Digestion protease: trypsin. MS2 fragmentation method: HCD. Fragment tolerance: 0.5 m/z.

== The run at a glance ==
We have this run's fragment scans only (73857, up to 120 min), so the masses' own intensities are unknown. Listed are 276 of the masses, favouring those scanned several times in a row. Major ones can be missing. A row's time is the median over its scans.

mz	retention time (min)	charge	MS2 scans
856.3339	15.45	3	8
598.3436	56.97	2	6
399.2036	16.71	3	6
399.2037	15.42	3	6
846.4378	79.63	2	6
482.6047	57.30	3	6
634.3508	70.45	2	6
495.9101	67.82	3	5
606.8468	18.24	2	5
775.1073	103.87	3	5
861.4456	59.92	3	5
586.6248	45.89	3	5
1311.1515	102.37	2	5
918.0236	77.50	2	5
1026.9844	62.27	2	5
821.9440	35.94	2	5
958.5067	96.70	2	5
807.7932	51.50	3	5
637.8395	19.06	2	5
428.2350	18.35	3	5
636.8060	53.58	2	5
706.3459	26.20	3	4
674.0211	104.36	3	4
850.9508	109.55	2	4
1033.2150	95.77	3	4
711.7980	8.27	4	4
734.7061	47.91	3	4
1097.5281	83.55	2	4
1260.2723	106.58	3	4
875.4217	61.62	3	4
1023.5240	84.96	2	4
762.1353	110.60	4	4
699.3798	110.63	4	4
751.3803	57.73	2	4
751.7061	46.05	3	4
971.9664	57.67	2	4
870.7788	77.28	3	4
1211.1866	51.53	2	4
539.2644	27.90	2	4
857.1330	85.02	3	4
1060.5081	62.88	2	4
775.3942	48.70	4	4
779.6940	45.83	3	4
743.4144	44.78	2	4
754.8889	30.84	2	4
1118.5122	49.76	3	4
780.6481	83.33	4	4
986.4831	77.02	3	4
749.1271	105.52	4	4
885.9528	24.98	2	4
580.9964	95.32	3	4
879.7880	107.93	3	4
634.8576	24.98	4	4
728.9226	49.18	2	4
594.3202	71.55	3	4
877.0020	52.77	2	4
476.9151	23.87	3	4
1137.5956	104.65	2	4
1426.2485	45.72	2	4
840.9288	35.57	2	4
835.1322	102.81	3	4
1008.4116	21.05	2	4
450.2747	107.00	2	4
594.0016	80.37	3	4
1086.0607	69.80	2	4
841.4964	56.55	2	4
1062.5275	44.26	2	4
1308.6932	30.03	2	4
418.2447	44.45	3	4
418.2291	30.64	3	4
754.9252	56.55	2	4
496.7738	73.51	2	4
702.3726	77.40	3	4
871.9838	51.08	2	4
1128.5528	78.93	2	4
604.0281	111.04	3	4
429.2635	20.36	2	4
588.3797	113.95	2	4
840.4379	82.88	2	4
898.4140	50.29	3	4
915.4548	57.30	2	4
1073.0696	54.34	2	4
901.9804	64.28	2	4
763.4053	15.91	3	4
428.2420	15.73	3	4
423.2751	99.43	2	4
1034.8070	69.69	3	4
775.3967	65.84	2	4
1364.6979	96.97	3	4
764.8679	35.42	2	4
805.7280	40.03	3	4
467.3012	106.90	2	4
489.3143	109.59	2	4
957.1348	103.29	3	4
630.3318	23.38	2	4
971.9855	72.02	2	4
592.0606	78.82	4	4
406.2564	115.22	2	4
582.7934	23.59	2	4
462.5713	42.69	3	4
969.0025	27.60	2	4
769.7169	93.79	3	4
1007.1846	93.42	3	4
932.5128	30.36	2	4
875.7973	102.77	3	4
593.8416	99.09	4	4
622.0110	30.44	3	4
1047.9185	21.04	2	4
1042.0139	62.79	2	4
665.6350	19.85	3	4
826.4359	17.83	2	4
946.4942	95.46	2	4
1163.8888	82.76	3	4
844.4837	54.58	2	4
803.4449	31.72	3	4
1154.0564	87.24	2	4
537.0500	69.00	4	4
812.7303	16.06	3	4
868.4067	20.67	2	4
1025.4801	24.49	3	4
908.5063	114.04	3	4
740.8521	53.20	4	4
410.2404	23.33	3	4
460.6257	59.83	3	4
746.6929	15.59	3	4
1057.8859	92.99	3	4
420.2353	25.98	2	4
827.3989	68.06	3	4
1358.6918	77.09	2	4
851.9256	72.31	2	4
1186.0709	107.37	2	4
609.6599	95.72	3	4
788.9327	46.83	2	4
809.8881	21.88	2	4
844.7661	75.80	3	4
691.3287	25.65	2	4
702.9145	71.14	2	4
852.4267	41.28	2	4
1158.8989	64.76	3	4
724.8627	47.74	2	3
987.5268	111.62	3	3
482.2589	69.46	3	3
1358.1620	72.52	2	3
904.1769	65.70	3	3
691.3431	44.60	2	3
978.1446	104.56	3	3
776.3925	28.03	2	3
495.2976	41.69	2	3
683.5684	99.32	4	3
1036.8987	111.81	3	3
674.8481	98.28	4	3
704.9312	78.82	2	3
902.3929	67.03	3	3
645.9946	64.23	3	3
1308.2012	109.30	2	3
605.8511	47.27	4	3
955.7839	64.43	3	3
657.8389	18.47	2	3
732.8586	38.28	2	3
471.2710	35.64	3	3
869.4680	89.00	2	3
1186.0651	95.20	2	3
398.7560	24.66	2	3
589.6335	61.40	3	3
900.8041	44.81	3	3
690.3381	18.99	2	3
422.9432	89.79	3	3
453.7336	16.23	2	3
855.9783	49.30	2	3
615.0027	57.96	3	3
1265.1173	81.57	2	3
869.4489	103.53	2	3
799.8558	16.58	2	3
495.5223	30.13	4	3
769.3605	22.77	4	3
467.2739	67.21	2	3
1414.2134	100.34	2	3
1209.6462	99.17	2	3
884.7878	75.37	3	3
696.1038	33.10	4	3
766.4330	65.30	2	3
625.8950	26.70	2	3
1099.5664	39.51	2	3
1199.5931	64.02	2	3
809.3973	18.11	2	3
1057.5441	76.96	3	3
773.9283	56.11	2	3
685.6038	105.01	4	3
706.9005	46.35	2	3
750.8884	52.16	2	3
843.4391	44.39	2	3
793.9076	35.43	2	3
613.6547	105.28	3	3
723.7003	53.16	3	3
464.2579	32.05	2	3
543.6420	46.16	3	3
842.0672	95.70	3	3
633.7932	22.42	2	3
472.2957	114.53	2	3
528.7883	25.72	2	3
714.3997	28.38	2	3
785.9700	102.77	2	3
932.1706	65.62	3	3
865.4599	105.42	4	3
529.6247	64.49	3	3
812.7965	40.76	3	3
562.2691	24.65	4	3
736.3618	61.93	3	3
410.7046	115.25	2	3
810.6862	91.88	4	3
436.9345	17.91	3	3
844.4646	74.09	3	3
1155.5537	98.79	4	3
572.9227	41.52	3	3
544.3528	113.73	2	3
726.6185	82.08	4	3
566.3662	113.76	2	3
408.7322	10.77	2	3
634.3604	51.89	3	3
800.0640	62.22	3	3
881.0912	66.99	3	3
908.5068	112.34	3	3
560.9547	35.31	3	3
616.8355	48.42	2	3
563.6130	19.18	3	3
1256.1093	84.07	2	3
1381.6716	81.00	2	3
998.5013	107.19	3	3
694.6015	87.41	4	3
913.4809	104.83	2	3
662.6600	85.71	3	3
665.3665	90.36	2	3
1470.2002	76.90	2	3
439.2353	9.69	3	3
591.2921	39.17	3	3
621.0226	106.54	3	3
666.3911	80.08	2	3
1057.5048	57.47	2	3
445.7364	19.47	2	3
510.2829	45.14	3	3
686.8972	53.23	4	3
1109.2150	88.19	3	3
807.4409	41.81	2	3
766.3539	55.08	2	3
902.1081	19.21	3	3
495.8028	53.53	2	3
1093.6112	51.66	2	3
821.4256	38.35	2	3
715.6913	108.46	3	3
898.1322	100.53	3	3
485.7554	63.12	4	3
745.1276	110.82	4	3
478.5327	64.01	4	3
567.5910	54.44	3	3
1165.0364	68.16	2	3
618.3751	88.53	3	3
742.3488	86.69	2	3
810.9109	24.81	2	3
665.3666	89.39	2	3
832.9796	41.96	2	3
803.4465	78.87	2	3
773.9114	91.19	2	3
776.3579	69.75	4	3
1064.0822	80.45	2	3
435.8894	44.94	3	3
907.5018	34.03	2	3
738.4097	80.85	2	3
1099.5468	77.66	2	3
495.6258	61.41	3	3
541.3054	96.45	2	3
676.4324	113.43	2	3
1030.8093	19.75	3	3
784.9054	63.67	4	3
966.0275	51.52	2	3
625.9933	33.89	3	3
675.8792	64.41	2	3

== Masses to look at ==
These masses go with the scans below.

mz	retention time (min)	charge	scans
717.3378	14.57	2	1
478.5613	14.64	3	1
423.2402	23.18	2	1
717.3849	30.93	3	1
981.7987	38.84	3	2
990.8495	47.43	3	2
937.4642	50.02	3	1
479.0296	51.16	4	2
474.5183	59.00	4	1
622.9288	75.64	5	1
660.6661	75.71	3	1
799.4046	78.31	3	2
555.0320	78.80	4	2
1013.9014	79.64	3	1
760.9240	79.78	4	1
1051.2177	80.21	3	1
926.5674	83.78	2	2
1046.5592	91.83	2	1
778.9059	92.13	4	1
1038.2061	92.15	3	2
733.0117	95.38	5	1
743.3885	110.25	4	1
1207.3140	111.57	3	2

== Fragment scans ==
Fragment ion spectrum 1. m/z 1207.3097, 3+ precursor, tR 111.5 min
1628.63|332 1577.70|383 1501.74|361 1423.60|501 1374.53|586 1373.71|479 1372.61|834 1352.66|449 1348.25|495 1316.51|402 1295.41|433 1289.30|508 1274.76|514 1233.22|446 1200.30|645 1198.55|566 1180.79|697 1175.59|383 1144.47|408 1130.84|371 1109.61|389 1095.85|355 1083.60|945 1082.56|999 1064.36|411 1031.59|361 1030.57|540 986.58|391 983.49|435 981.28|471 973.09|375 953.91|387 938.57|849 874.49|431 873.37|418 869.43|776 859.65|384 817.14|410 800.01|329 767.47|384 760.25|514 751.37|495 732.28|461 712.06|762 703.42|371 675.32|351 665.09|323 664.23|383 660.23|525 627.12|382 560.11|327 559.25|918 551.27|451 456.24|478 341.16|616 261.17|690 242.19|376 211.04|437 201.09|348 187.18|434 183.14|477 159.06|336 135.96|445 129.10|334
Match: ITLQN[+0.9840]GKLNVPENPIIPYIEGDGIGVDVTPAMLK
Confidence in the match: 0.70
Not ruled out: ITLQNGKLN[+0.9840]VPENPIIPYIEGDGIGVDVTPAMLK, probability 0.15
Localization is not certain.
Annotation under the best match:
imm(Y): 135.96
b4: 456.24
y5: 559.25
y5 isotope: 560.11
y6: 660.23
b13(2+): 712.06
b15(2+): 817.14
b8: 869.43
y8: 874.49
b9: 983.49
y10: 1030.57
y10 isotope: 1031.59
b10: 1082.56
y14: 1372.61
y15: 1501.74

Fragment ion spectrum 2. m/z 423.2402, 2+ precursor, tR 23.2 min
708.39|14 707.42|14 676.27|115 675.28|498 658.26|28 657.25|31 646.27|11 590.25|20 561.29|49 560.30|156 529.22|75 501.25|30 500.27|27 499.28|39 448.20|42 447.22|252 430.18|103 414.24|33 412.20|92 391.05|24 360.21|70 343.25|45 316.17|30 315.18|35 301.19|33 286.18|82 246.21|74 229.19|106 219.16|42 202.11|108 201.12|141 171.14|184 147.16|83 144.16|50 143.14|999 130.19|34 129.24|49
Match: GLDISNVK
Confidence in the match: 0.95
Annotation:
a2: 143.14
y1: 147.16
b2: 171.14
y2-NH3: 229.19
y2: 246.21
b3: 286.18
y3-NH3: 343.25
y3: 360.21
parent-H2O(2+): 414.24
y4-NH3: 430.18
y4: 447.22
y4 isotope: 448.20
y5: 560.30
y5 isotope: 561.29
y6: 675.28
y6 isotope: 676.27

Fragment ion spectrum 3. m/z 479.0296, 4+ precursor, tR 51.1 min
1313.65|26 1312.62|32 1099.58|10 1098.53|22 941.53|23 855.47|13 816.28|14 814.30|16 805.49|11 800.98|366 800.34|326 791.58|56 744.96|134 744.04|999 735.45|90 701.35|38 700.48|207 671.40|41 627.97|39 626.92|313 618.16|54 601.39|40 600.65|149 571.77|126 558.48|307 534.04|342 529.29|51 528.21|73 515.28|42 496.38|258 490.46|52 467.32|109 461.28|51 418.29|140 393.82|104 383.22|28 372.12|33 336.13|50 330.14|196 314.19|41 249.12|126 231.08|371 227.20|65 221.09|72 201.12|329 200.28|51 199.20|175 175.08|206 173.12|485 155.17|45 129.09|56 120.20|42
Match: LSIISFHSLEDRIVKR
Confidence in the match: 0.99
Annotation:
imm(F): 120.20
a2: 173.12
y1: 175.08
b2: 201.12
b3: 314.19
y6(2+): 393.82
y10(3+): 418.29
y11(3+) or b12(3+): 467.32
b5-H2O or y12(3+): 496.38
y4: 515.28
y13(3+): 534.04
y9(2+): 558.48
y14(3+): 571.77
y15(3+): 600.65
y10(2+): 626.92
y5: 671.40
y12(2+): 744.04
y13-H2O(2+): 791.58
y13(2+): 800.34
y9-NH3: 1098.53
y9-NH3 isotope: 1099.58

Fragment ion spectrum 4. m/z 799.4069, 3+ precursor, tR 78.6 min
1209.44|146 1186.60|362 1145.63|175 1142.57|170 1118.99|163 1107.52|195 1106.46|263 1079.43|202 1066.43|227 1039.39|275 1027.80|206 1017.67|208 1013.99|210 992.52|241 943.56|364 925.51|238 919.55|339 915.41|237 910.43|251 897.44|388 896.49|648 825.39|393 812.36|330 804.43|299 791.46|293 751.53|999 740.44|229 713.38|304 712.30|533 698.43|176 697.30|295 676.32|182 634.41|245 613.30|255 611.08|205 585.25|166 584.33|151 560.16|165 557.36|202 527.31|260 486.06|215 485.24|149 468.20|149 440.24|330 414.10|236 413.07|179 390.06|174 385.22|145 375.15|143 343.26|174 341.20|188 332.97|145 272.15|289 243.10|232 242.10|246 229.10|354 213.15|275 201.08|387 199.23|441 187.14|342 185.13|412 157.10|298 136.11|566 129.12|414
Match: AEAGAGTTEPNQPQAEALLGARNK with an M+2 precursor
Confidence in the match: 0.60
Not ruled out: AEAGAGTTEPN[+0.9840]QPQAEALLGARNK with an M+1 precursor, probability 0.15
A deamidated peptide is hard to tell from a heavier isotope of the unmodified one.
Annotation under the best match:
y1-H2O: 129.12
b2: 201.08
b3: 272.15
y5-H2O: 527.31
y12(2+): 634.41
b15(2+): 712.30
y15(2+): 804.43
b17(2+): 812.36
b19(2+): 925.51

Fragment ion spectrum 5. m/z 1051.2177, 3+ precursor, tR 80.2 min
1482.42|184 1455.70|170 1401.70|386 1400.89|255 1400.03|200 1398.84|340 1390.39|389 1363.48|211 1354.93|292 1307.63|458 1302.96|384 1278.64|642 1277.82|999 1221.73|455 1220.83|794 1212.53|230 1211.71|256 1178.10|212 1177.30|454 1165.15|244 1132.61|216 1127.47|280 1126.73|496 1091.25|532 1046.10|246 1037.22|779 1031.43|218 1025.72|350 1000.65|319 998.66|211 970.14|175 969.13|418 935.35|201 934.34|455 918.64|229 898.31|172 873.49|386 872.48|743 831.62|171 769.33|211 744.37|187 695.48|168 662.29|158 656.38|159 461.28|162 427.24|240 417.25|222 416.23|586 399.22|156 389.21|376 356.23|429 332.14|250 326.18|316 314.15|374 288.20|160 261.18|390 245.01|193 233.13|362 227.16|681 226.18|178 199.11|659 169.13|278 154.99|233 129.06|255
Match: LLEAK[+43.0058]NSTAMLTTFNEVNMKPIMDLRK
Confidence in the match: 0.90
Annotation:
y1-H2O: 129.06
a2: 199.11
b2: 227.16
b3: 356.23
y3-NH3 or a4: 399.22
y3: 416.23
y3 isotope: 417.25
b4: 427.24
y5: 662.29
b6-NH3: 695.48
y7: 872.48
y7 isotope: 873.49
y15(2+): 918.64
y16(2+): 969.13
y8: 1000.65
y17(2+): 1025.72
y18(2+): 1091.25
y19(2+): 1126.73
y20(2+): 1177.30
y21-H2O(2+): 1211.71
y21(2+): 1220.83
y22(2+): 1277.82
y23(2+): 1363.48
y24(2+): 1398.84
y12-H2O: 1455.70

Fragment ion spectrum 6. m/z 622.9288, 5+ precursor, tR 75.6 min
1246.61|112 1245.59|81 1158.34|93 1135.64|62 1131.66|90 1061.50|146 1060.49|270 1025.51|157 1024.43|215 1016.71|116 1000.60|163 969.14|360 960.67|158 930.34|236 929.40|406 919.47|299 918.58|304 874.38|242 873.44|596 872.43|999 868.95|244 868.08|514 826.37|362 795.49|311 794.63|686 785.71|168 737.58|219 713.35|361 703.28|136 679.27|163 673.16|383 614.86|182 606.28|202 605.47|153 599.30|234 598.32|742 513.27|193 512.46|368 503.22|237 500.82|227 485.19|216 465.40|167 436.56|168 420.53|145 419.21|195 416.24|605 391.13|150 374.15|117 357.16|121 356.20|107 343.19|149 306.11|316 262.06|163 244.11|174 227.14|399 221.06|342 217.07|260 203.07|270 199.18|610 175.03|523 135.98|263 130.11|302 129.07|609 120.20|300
Match: LLEAKN[+0.9840]STAMLTTFNEVNMKPIMDLRK with an M+1 precursor
Confidence in the match: 0.90
Annotation:
imm(F): 120.20
y1-H2O: 129.07
a2: 199.18
b2: 227.14
b3: 356.20
y3: 416.24
b9(2+): 465.40
y8(2+): 500.82
b13-H2O(2+): 679.27
y12(2+): 737.58
y13(2+): 794.63
y14(2+): 868.08
y7: 872.43
y7 isotope: 873.44
y15(2+): 918.58
b9: 929.40
b9 isotope: 930.34
y16(2+): 969.14
y8: 1000.60
y17-H2O(2+): 1016.71
b10: 1060.49
b10 isotope: 1061.50
y9: 1131.66
y10: 1245.59
a12: 1246.61

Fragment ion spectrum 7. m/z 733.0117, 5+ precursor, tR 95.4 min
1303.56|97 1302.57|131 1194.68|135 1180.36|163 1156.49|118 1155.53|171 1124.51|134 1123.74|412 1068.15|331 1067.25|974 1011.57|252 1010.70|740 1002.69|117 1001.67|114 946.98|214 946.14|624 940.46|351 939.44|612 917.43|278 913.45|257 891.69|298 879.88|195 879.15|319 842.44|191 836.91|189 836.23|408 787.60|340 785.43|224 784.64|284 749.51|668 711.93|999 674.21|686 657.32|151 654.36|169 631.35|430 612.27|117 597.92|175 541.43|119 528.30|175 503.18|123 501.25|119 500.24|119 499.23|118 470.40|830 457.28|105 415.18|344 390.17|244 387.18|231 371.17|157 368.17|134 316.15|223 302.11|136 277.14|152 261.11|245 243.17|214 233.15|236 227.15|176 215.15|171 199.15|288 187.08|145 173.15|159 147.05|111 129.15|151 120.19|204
Match: LSDVIEQQLEFLILEGTLRPGEKLPPERELAK
Confidence in the match: 0.99
Annotation:
imm(F): 120.19
y1-H2O: 129.15
y1: 147.05
a2: 173.15
b3: 316.15
a4: 387.18
b4: 415.18
y8(2+): 470.40
a5: 500.24
b5: 528.30
y16(3+): 612.27
y17(3+): 631.35
b6: 657.32
y18(3+): 674.21
y19(3+): 711.93
y20(3+): 749.51
y21(3+): 787.60
y22(3+): 836.23
y7: 842.44
y23(3+): 879.15
b8: 913.45
y16(2+): 917.43
y8: 939.44
y8 isotope: 940.46
y17(2+): 946.14
y18(2+): 1010.70
y19(2+): 1067.25
y20(2+): 1123.74
b10: 1155.53
b10 isotope: 1156.49
y21(2+): 1180.36
b11: 1302.57
b11 isotope: 1303.56

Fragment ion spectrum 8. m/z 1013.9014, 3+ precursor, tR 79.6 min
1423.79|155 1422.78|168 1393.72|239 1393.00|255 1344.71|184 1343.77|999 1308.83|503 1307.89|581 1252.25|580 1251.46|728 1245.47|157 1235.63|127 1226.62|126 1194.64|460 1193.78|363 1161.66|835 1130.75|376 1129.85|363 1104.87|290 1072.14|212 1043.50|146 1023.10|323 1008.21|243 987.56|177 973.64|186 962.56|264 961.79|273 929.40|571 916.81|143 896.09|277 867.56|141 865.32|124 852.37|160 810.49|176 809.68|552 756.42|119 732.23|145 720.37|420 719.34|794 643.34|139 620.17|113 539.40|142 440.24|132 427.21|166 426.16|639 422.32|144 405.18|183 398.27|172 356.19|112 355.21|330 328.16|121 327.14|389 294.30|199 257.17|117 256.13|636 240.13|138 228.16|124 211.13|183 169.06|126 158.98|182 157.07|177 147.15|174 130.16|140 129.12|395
Match: GVVVAIDKDVVLVDAGLK[+42.0470]SESAIPAEQFK
Confidence in the match: 0.65
Annotation:
a2 or y1-H2O: 129.12
y1: 147.15
b2: 157.07
a3: 228.16
b3: 256.13
y2: 294.30
b4: 355.21
b4 isotope: 356.19
a5: 398.27
y3-NH3: 405.18
y3: 422.32
b5: 426.16
b5 isotope: 427.21
b6: 539.40
y6: 719.34
y6 isotope: 720.37
y15(2+): 809.68
y25(3+): 896.09
parent-H2O(3+): 1008.21
y20(2+): 1072.14
b22(2+): 1104.87
y21(2+): 1129.85
b23(2+): 1161.66
y22(2+): 1193.78
b25(2+): 1245.47
y23(2+): 1251.46
y24(2+): 1307.89
y26(2+): 1393.00
b14: 1422.78
b14 isotope: 1423.79

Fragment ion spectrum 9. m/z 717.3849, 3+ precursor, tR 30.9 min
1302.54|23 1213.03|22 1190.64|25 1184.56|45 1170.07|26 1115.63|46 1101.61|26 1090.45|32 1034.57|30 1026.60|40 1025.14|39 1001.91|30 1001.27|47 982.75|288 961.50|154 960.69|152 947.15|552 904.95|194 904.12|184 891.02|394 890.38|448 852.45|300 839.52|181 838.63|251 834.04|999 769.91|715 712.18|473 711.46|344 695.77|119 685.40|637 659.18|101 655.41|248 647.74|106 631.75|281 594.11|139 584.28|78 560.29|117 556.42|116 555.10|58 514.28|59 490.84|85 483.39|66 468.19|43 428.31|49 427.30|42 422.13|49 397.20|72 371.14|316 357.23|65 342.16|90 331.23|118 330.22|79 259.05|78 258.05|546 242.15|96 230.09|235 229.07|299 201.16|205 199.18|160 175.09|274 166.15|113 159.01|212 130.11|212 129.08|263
Match: WALLKDEQSVHQIAAERR
Confidence in the match: 0.99
Annotation:
imm(W): 159.01
y2(2+): 166.15
y1: 175.09
b2: 258.05
y2: 331.23
b3: 371.14
y7(2+): 422.13
y8(2+): 490.84
y4-NH3: 514.28
y14(3+): 556.42
y15(3+): 594.11
y16(3+): 631.75
y11(2+): 647.74
y17(3+): 655.41
parent-H2O(3+): 711.46
y12(2+): 712.18
y13(2+): 769.91
y14(2+): 834.04
y15(2+): 890.38
y16(2+): 947.15
y17(2+): 982.75

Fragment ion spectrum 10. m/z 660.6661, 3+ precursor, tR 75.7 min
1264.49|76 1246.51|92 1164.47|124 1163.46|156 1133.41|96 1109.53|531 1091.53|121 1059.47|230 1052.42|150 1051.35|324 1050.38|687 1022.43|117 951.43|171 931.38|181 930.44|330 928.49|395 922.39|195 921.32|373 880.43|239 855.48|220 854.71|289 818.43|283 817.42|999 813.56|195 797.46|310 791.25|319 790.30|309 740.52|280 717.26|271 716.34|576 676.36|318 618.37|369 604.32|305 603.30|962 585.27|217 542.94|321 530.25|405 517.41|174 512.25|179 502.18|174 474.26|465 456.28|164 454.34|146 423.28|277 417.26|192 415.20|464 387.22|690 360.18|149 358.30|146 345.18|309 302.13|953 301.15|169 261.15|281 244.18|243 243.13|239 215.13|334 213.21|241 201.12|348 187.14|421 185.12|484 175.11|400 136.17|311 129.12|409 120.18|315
Match: GADLRYNMELTLEEAVR
Confidence in the match: 0.99
Annotation:
b2: 129.12
imm(Y): 136.17
y1: 175.11
b3: 244.18
y5(2+): 302.13
y3: 345.18
y4-H2O: 456.28
y4: 474.26
y9(2+): 530.25
y5-H2O: 585.27
y5: 603.30
y5 isotope: 604.32
b6: 676.36
y6: 716.34
y6 isotope: 717.26
b7: 790.30
y7: 817.42
b8: 921.32
b8 isotope: 922.39
y8: 930.44
y8 isotope: 931.38
b9: 1050.38
b9 isotope: 1051.35
y9: 1059.47
b10: 1163.46
b10 isotope: 1164.47
b11: 1264.49

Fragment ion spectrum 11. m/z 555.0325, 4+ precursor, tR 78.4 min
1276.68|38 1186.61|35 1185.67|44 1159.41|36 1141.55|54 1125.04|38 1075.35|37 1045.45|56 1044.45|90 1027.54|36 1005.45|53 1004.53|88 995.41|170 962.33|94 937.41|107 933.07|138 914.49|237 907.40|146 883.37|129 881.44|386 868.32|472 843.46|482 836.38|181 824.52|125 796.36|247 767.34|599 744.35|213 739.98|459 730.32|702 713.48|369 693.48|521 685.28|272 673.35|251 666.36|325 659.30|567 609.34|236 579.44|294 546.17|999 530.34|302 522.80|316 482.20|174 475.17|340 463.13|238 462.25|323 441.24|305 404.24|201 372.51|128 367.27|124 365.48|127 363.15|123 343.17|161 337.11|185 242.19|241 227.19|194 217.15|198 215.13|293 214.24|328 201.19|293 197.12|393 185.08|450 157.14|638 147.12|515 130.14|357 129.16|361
Match: QLLTDNM[+15.9949]DILHAMKDALMK
Confidence in the match: 0.98
Annotation:
y1-H2O: 129.16
y1: 147.12
a2: 214.24
b2: 242.19
b3-H2O: 337.11
y4: 462.25
y9(2+): 522.80
y10(2+): 579.44
y17(3+): 659.30
b6: 685.28
y12(2+): 693.48
y13(2+): 767.34
y7: 836.38
y15(2+): 881.44
y8: 907.40
y9: 1044.45
y9 isotope: 1045.45

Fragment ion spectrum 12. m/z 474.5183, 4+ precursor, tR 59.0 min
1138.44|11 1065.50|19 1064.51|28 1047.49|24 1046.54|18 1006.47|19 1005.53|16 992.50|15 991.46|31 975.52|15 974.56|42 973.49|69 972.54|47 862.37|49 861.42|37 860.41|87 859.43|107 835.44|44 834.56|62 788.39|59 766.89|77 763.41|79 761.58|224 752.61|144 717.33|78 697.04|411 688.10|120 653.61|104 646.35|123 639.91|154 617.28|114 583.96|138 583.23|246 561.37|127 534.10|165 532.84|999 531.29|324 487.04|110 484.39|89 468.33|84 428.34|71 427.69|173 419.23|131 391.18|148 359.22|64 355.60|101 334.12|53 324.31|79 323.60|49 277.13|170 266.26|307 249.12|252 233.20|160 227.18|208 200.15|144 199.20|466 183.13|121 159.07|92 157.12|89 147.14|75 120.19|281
Match: ILFENLTPLHAN[+0.9840]SRLR
Confidence in the match: 0.98
Annotation:
imm(F): 120.19
y1-H2O: 157.12
a2: 199.20
b2: 227.18
y4(2+): 266.26
y9(3+): 355.60
y6(2+): 359.22
y7(2+): 427.69
y8(2+): 484.39
y4: 531.29
y9(2+): 532.84
y10(2+): 583.23
b5: 617.28
y11(2+): 639.91
y5: 646.35
y12-H2O(2+): 688.10
y12(2+): 697.04
y6: 717.33
y13-H2O(2+): 752.61
y13(2+): 761.58
y9-NH3: 1047.49
y9: 1064.51
y9 isotope: 1065.50

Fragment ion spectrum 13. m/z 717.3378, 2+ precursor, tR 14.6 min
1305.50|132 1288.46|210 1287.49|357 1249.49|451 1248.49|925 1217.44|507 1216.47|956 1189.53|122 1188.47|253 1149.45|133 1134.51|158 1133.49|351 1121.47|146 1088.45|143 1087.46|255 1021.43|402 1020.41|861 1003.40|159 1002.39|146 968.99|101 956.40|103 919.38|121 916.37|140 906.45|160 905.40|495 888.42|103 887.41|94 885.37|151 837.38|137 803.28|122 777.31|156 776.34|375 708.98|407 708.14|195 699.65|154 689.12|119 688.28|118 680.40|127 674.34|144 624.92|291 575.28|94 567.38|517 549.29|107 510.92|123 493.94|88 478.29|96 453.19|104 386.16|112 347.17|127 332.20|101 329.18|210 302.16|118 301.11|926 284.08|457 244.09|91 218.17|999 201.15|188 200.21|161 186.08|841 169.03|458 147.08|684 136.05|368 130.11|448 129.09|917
Match: GQDLDEARAMEAK
Confidence in the match: 0.99
Annotation:
y1-H2O: 129.09
y1: 147.08
b2-NH3: 169.03
b2: 186.08
y2-NH3: 201.15
y2: 218.17
b3-NH3: 284.08
b3: 301.11
y3-H2O: 329.18
y3: 347.17
a4: 386.16
y8(2+): 453.19
y4: 478.29
y9(2+): 510.92
y5: 549.29
y10(2+): 567.38
y11(2+): 624.92
y6-NH3: 688.28
parent-H2O(2+): 708.14
y7: 776.34
y7 isotope: 777.31
b8: 885.37
y8-H2O: 887.41
y8-NH3: 888.42
y8: 905.40
y8 isotope: 906.45
b9: 956.40
y9-H2O: 1002.39
y9-NH3: 1003.40
y9: 1020.41
y9 isotope: 1021.43
b10: 1087.46
b10 isotope: 1088.45
y10: 1133.49
y10 isotope: 1134.51
a11: 1188.47
b11: 1216.47
b11 isotope: 1217.44
y11: 1248.49
y11 isotope: 1249.49
b12: 1287.49
b12 isotope: 1288.46

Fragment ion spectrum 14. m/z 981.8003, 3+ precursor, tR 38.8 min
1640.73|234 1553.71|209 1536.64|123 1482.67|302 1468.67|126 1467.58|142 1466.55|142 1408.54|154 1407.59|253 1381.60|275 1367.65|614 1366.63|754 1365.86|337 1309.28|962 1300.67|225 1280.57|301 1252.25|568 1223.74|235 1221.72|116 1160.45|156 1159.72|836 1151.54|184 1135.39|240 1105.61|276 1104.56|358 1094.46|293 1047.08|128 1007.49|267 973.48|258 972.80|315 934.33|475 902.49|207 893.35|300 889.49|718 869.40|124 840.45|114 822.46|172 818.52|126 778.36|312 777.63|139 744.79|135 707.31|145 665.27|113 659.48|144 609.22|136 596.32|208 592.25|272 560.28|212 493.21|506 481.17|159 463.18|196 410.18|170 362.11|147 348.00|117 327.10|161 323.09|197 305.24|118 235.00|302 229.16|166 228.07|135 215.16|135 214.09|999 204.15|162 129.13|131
Match: VNINGGAPQRITWEGSQNQDADVSSDGK
Confidence in the match: 0.99
Annotation:
y1-H2O: 129.13
y2: 204.15
b2: 214.09
b3: 327.10
b8(2+): 362.11
b5-NH3: 481.17
y5: 493.21
y6: 592.25
b7-NH3: 609.22
y7: 707.31
y8: 778.36
y9: 893.35
b10: 1007.49
y19(2+): 1047.08
y11: 1135.39
y21(2+): 1159.72
b12: 1221.72
y23(2+): 1223.74
y24(2+): 1252.25
y25(2+): 1309.28
y26(2+): 1365.86
y14: 1407.59
y14 isotope: 1408.54
y15: 1536.64

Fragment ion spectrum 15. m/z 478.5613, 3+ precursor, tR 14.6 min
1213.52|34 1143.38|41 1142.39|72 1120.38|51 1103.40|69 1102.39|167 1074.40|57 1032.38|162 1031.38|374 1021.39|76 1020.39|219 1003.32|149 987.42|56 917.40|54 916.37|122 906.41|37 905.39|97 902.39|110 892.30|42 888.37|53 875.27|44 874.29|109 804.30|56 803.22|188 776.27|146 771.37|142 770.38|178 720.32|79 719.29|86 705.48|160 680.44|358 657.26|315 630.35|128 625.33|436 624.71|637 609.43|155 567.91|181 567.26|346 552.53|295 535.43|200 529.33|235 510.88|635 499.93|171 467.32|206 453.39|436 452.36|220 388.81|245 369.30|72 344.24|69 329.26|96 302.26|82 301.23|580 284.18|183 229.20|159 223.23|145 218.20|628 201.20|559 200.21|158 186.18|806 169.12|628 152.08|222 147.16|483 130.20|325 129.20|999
Same neutral mass as scan 13, at another charge and at about the same time. Shared peaks include scan 13's b3, y1, y2, y8, y8(2+), y9(2+), y10(2+) and y11(2+).
Match: GQDLDEARAMEAK
Confidence in the match: 0.99
Annotation:
y1-H2O: 129.20
y1: 147.16
b2-NH3: 169.12
b2: 186.18
y2-H2O: 200.21
y2-NH3: 201.20
y2: 218.20
b3-NH3: 284.18
b3: 301.23
y3-H2O: 329.26
y6-H2O(2+): 344.24
y7(2+): 388.81
y8(2+): 453.39
y9(2+): 510.88
b5: 529.33
b10-H2O(2+): 535.43
y10(2+): 567.26
y11(2+): 624.71
y6: 705.48
y8: 905.39
y8 isotope: 906.41

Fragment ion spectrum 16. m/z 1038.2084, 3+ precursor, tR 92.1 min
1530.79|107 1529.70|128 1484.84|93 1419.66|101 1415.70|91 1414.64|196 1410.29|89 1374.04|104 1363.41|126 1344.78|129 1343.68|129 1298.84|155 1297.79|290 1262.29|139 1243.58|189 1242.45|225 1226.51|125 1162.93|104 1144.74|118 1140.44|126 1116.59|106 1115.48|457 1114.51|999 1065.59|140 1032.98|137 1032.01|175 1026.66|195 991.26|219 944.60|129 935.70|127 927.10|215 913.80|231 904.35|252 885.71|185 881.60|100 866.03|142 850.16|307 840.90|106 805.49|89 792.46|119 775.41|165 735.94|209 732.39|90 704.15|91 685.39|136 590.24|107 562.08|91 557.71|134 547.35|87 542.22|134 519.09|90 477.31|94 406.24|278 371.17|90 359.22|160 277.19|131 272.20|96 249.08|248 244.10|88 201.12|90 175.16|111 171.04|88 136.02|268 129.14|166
Match: YLELAAQDKSIHTIDATQPLEAVMDAIR
Confidence in the match: 0.99
Annotation:
imm(Y): 136.02
y1: 175.16
a2: 249.08
b2: 277.19
y3: 359.22
b3: 406.24
b4: 519.09
y10(2+): 557.71
b5: 590.24
b12(2+): 685.39
y6: 704.15
b13(2+): 735.94
y7: 775.41
b14(2+): 792.46
b15-H2O(2+): 840.90
b15(2+): 850.16
b16(2+): 885.71
y8 or b8: 904.35
b17-H2O(2+): 927.10
y10: 1114.51
y10 isotope: 1115.48
y21(2+): 1162.93
y22(2+): 1226.51
y11: 1242.45
y11 isotope: 1243.58
y23(2+): 1262.29
y24(2+): 1297.79
y12: 1343.68
y12 isotope: 1344.78
y13: 1414.64
y13 isotope: 1415.70
y14: 1529.70
y14 isotope: 1530.79

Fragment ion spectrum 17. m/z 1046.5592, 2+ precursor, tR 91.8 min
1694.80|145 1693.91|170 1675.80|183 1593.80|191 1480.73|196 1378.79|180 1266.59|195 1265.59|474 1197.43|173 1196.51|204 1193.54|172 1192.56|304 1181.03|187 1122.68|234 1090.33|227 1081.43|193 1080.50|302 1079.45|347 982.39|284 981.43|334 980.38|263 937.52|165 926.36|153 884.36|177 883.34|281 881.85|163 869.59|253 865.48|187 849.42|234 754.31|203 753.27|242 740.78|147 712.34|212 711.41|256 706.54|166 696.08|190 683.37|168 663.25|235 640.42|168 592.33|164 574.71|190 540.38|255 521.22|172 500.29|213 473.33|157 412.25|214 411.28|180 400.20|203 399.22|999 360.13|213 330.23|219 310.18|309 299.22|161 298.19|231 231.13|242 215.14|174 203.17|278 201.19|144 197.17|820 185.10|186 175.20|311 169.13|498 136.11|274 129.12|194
Match: ALHQAAAGEMVLSEALTPVLA
Confidence in the match: 0.99
Annotation:
b2: 185.10
y2: 203.17
y4: 399.22
y4 isotope: 400.20
y5: 500.29
b5: 521.22
b11(2+): 540.38
b6: 592.33
b13(2+): 640.42
b7: 663.25
b9: 849.42
b10: 980.38
b11: 1079.45
b11 isotope: 1080.50
b12: 1192.56
b12 isotope: 1193.54
b17-H2O: 1675.80
b17: 1693.91
b17 isotope: 1694.80

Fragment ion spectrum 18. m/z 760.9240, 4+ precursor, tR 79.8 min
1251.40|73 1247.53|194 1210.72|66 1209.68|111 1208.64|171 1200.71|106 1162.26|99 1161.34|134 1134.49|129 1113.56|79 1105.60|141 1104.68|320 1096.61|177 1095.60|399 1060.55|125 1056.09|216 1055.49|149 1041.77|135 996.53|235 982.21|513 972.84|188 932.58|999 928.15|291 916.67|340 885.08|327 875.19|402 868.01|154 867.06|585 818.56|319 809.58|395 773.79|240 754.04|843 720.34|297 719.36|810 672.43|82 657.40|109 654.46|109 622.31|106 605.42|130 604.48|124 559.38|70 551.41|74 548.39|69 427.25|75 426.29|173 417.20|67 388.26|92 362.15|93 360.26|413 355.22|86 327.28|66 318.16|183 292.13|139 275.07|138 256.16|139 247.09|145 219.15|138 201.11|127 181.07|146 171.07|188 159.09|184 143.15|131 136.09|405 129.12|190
Match: GVVVAIDKDVVLVDAGLK[+43.0058]SESAIPAEQFK
Confidence in the match: 0.45
Annotation:
a2 or y1-H2O: 129.12
b3: 256.16
a4: 327.28
b4: 355.22
y6(2+): 360.26
y7(2+): 417.20
b5: 426.29
b11(2+): 548.39
y4: 551.41
y5: 622.31
b7 or b13(2+): 654.46
y6: 719.36
y6 isotope: 720.34
y21(3+): 754.04
y15(2+): 809.58
b27(3+) or y17(2+): 916.67
b10: 996.53
b21-H2O(2+): 1060.55
b11: 1095.60
b11 isotope: 1096.61
b12: 1208.64
b12 isotope: 1209.68
y23(2+): 1251.40

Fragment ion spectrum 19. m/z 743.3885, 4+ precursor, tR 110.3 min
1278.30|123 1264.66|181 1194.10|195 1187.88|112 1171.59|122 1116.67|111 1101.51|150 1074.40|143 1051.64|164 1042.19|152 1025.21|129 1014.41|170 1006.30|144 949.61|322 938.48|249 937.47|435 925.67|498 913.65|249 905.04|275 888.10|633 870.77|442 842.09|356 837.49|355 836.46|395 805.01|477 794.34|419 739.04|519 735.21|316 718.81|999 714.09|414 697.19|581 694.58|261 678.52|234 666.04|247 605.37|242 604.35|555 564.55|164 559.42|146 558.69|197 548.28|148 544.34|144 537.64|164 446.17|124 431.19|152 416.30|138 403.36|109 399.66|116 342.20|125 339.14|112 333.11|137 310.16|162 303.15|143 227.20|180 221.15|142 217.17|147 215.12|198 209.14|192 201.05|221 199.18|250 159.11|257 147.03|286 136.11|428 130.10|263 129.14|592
Match: VPLHTLRADIDYNTSEAHTTYGVIGVK
Confidence in the match: 0.99
Annotation:
imm(Y): 136.11
y1: 147.03
y3: 303.15
b3: 310.16
y4: 416.30
b5: 548.28
b10(2+): 558.69
y20(3+): 718.81
y7: 735.21
parent-H2O(4+): 739.04
y8: 836.46
y23(3+): 842.09
y16(2+): 870.77
y24(3+): 888.10
b16(2+): 913.65
y25(3+): 925.67
y9: 937.47
y9 isotope: 938.48
y19(2+): 1042.19
y10: 1074.40
b10: 1116.67
b23(2+): 1278.30

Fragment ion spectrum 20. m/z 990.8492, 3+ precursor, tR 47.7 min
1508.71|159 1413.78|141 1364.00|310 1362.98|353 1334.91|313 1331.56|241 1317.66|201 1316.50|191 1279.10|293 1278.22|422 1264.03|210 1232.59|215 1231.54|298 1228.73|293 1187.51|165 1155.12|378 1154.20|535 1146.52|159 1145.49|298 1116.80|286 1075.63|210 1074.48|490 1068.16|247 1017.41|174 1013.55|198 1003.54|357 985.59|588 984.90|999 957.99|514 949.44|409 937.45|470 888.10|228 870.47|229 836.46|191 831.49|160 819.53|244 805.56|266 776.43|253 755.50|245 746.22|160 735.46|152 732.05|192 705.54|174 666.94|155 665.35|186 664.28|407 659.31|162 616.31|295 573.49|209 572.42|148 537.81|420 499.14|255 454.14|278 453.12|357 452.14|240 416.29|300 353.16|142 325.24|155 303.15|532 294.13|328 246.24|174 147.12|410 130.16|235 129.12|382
Same neutral mass as scan 19, in a different charge state, but 63 min earlier. Shared peaks include that scan's y1, y3, y4, y7, y8, y9, y10 and y24(3+).
Match: VPLHTLRADIDYNTSEAHTTYGVIGVK
Confidence in the match: 0.99
Annotation:
y1-H2O: 129.12
y1: 147.12
y2: 246.24
y3: 303.15
y4: 416.29
y6: 572.42
y11(2+): 573.49
b11(2+): 616.31
y14(2+): 732.05
y7: 735.46
b14(2+): 805.56
b22(3+) or y8-NH3: 819.53
y8: 836.46
y16(2+) or b8-H2O: 870.47
y24(3+): 888.10
y9: 937.45
b17(2+): 949.44
y26(3+): 957.99
b9: 1003.54
b18(2+): 1017.41
b19(2+): 1068.16
y10: 1074.48
y10 isotope: 1075.63
b10: 1116.80
y11: 1145.49
y11 isotope: 1146.52
b22(2+): 1228.73
b11: 1231.54
b11 isotope: 1232.59
b23(2+): 1278.22
y24(2+): 1331.56
b24(2+): 1334.91
b25(2+): 1362.98
b13: 1508.71

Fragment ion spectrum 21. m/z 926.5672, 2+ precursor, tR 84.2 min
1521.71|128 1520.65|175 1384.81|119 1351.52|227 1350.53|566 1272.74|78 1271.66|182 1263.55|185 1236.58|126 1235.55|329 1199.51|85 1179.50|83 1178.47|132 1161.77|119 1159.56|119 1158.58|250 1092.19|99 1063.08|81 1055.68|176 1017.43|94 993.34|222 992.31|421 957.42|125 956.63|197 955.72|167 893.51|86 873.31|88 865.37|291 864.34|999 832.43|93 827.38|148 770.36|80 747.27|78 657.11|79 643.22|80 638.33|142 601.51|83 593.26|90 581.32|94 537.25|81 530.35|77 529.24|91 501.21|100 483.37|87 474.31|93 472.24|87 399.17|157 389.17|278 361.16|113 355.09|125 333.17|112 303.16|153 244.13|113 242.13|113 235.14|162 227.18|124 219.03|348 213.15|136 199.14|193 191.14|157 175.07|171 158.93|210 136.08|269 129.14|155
Match: VVVGLLLGEVIRTNELK
Confidence in the match: 0.90
Annotation:
y1-H2O: 129.14
b2: 199.14
y2-H2O: 242.13
b4: 355.09
y3: 389.17
b6: 581.32
y15(2+): 827.38
y7: 873.31
y10: 1158.58
y10 isotope: 1159.56
y11: 1271.66
y11 isotope: 1272.74
y12: 1384.81

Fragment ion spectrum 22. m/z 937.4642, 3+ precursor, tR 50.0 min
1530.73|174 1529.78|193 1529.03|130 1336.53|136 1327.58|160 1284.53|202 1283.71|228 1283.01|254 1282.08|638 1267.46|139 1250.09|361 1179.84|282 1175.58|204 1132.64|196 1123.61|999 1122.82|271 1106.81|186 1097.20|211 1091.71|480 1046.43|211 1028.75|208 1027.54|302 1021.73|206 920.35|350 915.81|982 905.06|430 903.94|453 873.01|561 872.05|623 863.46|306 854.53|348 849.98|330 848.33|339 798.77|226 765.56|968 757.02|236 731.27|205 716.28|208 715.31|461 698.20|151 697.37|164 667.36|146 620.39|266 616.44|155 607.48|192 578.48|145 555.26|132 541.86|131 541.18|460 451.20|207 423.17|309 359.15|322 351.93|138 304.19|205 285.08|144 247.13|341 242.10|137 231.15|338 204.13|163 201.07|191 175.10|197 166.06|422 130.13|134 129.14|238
Match: no peptide assigned

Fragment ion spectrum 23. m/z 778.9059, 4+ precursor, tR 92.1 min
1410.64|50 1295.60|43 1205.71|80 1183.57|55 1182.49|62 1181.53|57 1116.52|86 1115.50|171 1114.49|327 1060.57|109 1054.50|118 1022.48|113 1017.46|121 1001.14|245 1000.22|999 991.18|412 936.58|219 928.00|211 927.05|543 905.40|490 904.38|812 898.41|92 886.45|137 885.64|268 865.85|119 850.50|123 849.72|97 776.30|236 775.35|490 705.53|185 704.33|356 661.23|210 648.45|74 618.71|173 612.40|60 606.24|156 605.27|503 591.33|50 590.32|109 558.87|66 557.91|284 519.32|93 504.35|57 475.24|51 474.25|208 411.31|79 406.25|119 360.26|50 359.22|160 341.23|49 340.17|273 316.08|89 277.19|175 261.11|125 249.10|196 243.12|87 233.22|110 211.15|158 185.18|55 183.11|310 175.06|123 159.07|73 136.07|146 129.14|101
The same neutral mass as scan 16, in a different charge state and at about the same time. Shared peaks include that scan's b15(2+), b16(2+), y1, y3, y6, y7, y10 and y10(2+).
Match: YLELAAQDKSIHTIDATQPLEAVMDAIR
Confidence in the match: 0.99
Annotation:
imm(Y): 136.07
y1: 175.06
a2: 249.10
b2: 277.19
y3: 359.22
y3 isotope: 360.26
b3: 406.25
y4: 474.25
y4 isotope: 475.24
b4: 519.32
y10(2+): 557.91
b5: 590.32
b5 isotope: 591.33
y5: 605.27
y5 isotope: 606.24
b6: 661.23
y6: 704.33
y6 isotope: 705.53
y7: 775.35
y7 isotope: 776.30
b15(2+): 849.72
b16(2+): 885.64
y8 or b8: 904.38
b17-H2O(2+): 927.05
b18-H2O(2+): 991.18
b18(2+): 1000.22
y9: 1017.46
y10: 1114.49
y10 isotope: 1115.50

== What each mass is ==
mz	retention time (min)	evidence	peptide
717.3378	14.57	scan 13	GQDLDEARAMEAK
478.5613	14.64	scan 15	GQDLDEARAMEAK
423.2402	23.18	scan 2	GLDISNVK
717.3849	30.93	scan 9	WALLKDEQSVHQIAAERR
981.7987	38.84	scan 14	VNINGGAPQRITWEGSQNQDADVSSDGK
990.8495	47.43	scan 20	VPLHTLRADIDYNTSEAHTTYGVIGVK
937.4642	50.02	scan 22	no label
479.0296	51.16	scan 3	LSIISFHSLEDRIVKR
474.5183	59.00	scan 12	ILFENLTPLHAN[+0.9840]SRLR
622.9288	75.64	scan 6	LLEAKN[+0.9840]STAMLTTFNEVNMKPIMDLRK with an M+1 precursor
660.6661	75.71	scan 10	GADLRYNMELTLEEAVR
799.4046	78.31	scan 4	AEAGAGTTEPNQPQAEALLGARNK with an M+2 precursor (uncertain)
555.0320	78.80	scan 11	QLLTDNM[+15.9949]DILHAMKDALMK
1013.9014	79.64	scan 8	GVVVAIDKDVVLVDAGLK[+42.0470]SESAIPAEQFK (uncertain)
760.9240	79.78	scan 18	GVVVAIDKDVVLVDAGLK[+43.0058]SESAIPAEQFK (only a guess)
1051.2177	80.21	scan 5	LLEAK[+43.0058]NSTAMLTTFNEVNMKPIMDLRK
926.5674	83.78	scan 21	VVVGLLLGEVIRTNELK
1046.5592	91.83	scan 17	ALHQAAAGEMVLSEALTPVLA
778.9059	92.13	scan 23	YLELAAQDKSIHTIDATQPLEAVMDAIR
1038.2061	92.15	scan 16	YLELAAQDKSIHTIDATQPLEAVMDAIR
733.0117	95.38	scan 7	LSDVIEQQLEFLILEGTLRPGEKLPPERELAK
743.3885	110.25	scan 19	VPLHTLRADIDYNTSEAHTTYGVIGVK
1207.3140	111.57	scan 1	ITLQN[+0.9840]GKLNVPENPIIPYIEGDGIGVDVTPAMLK (site uncertain)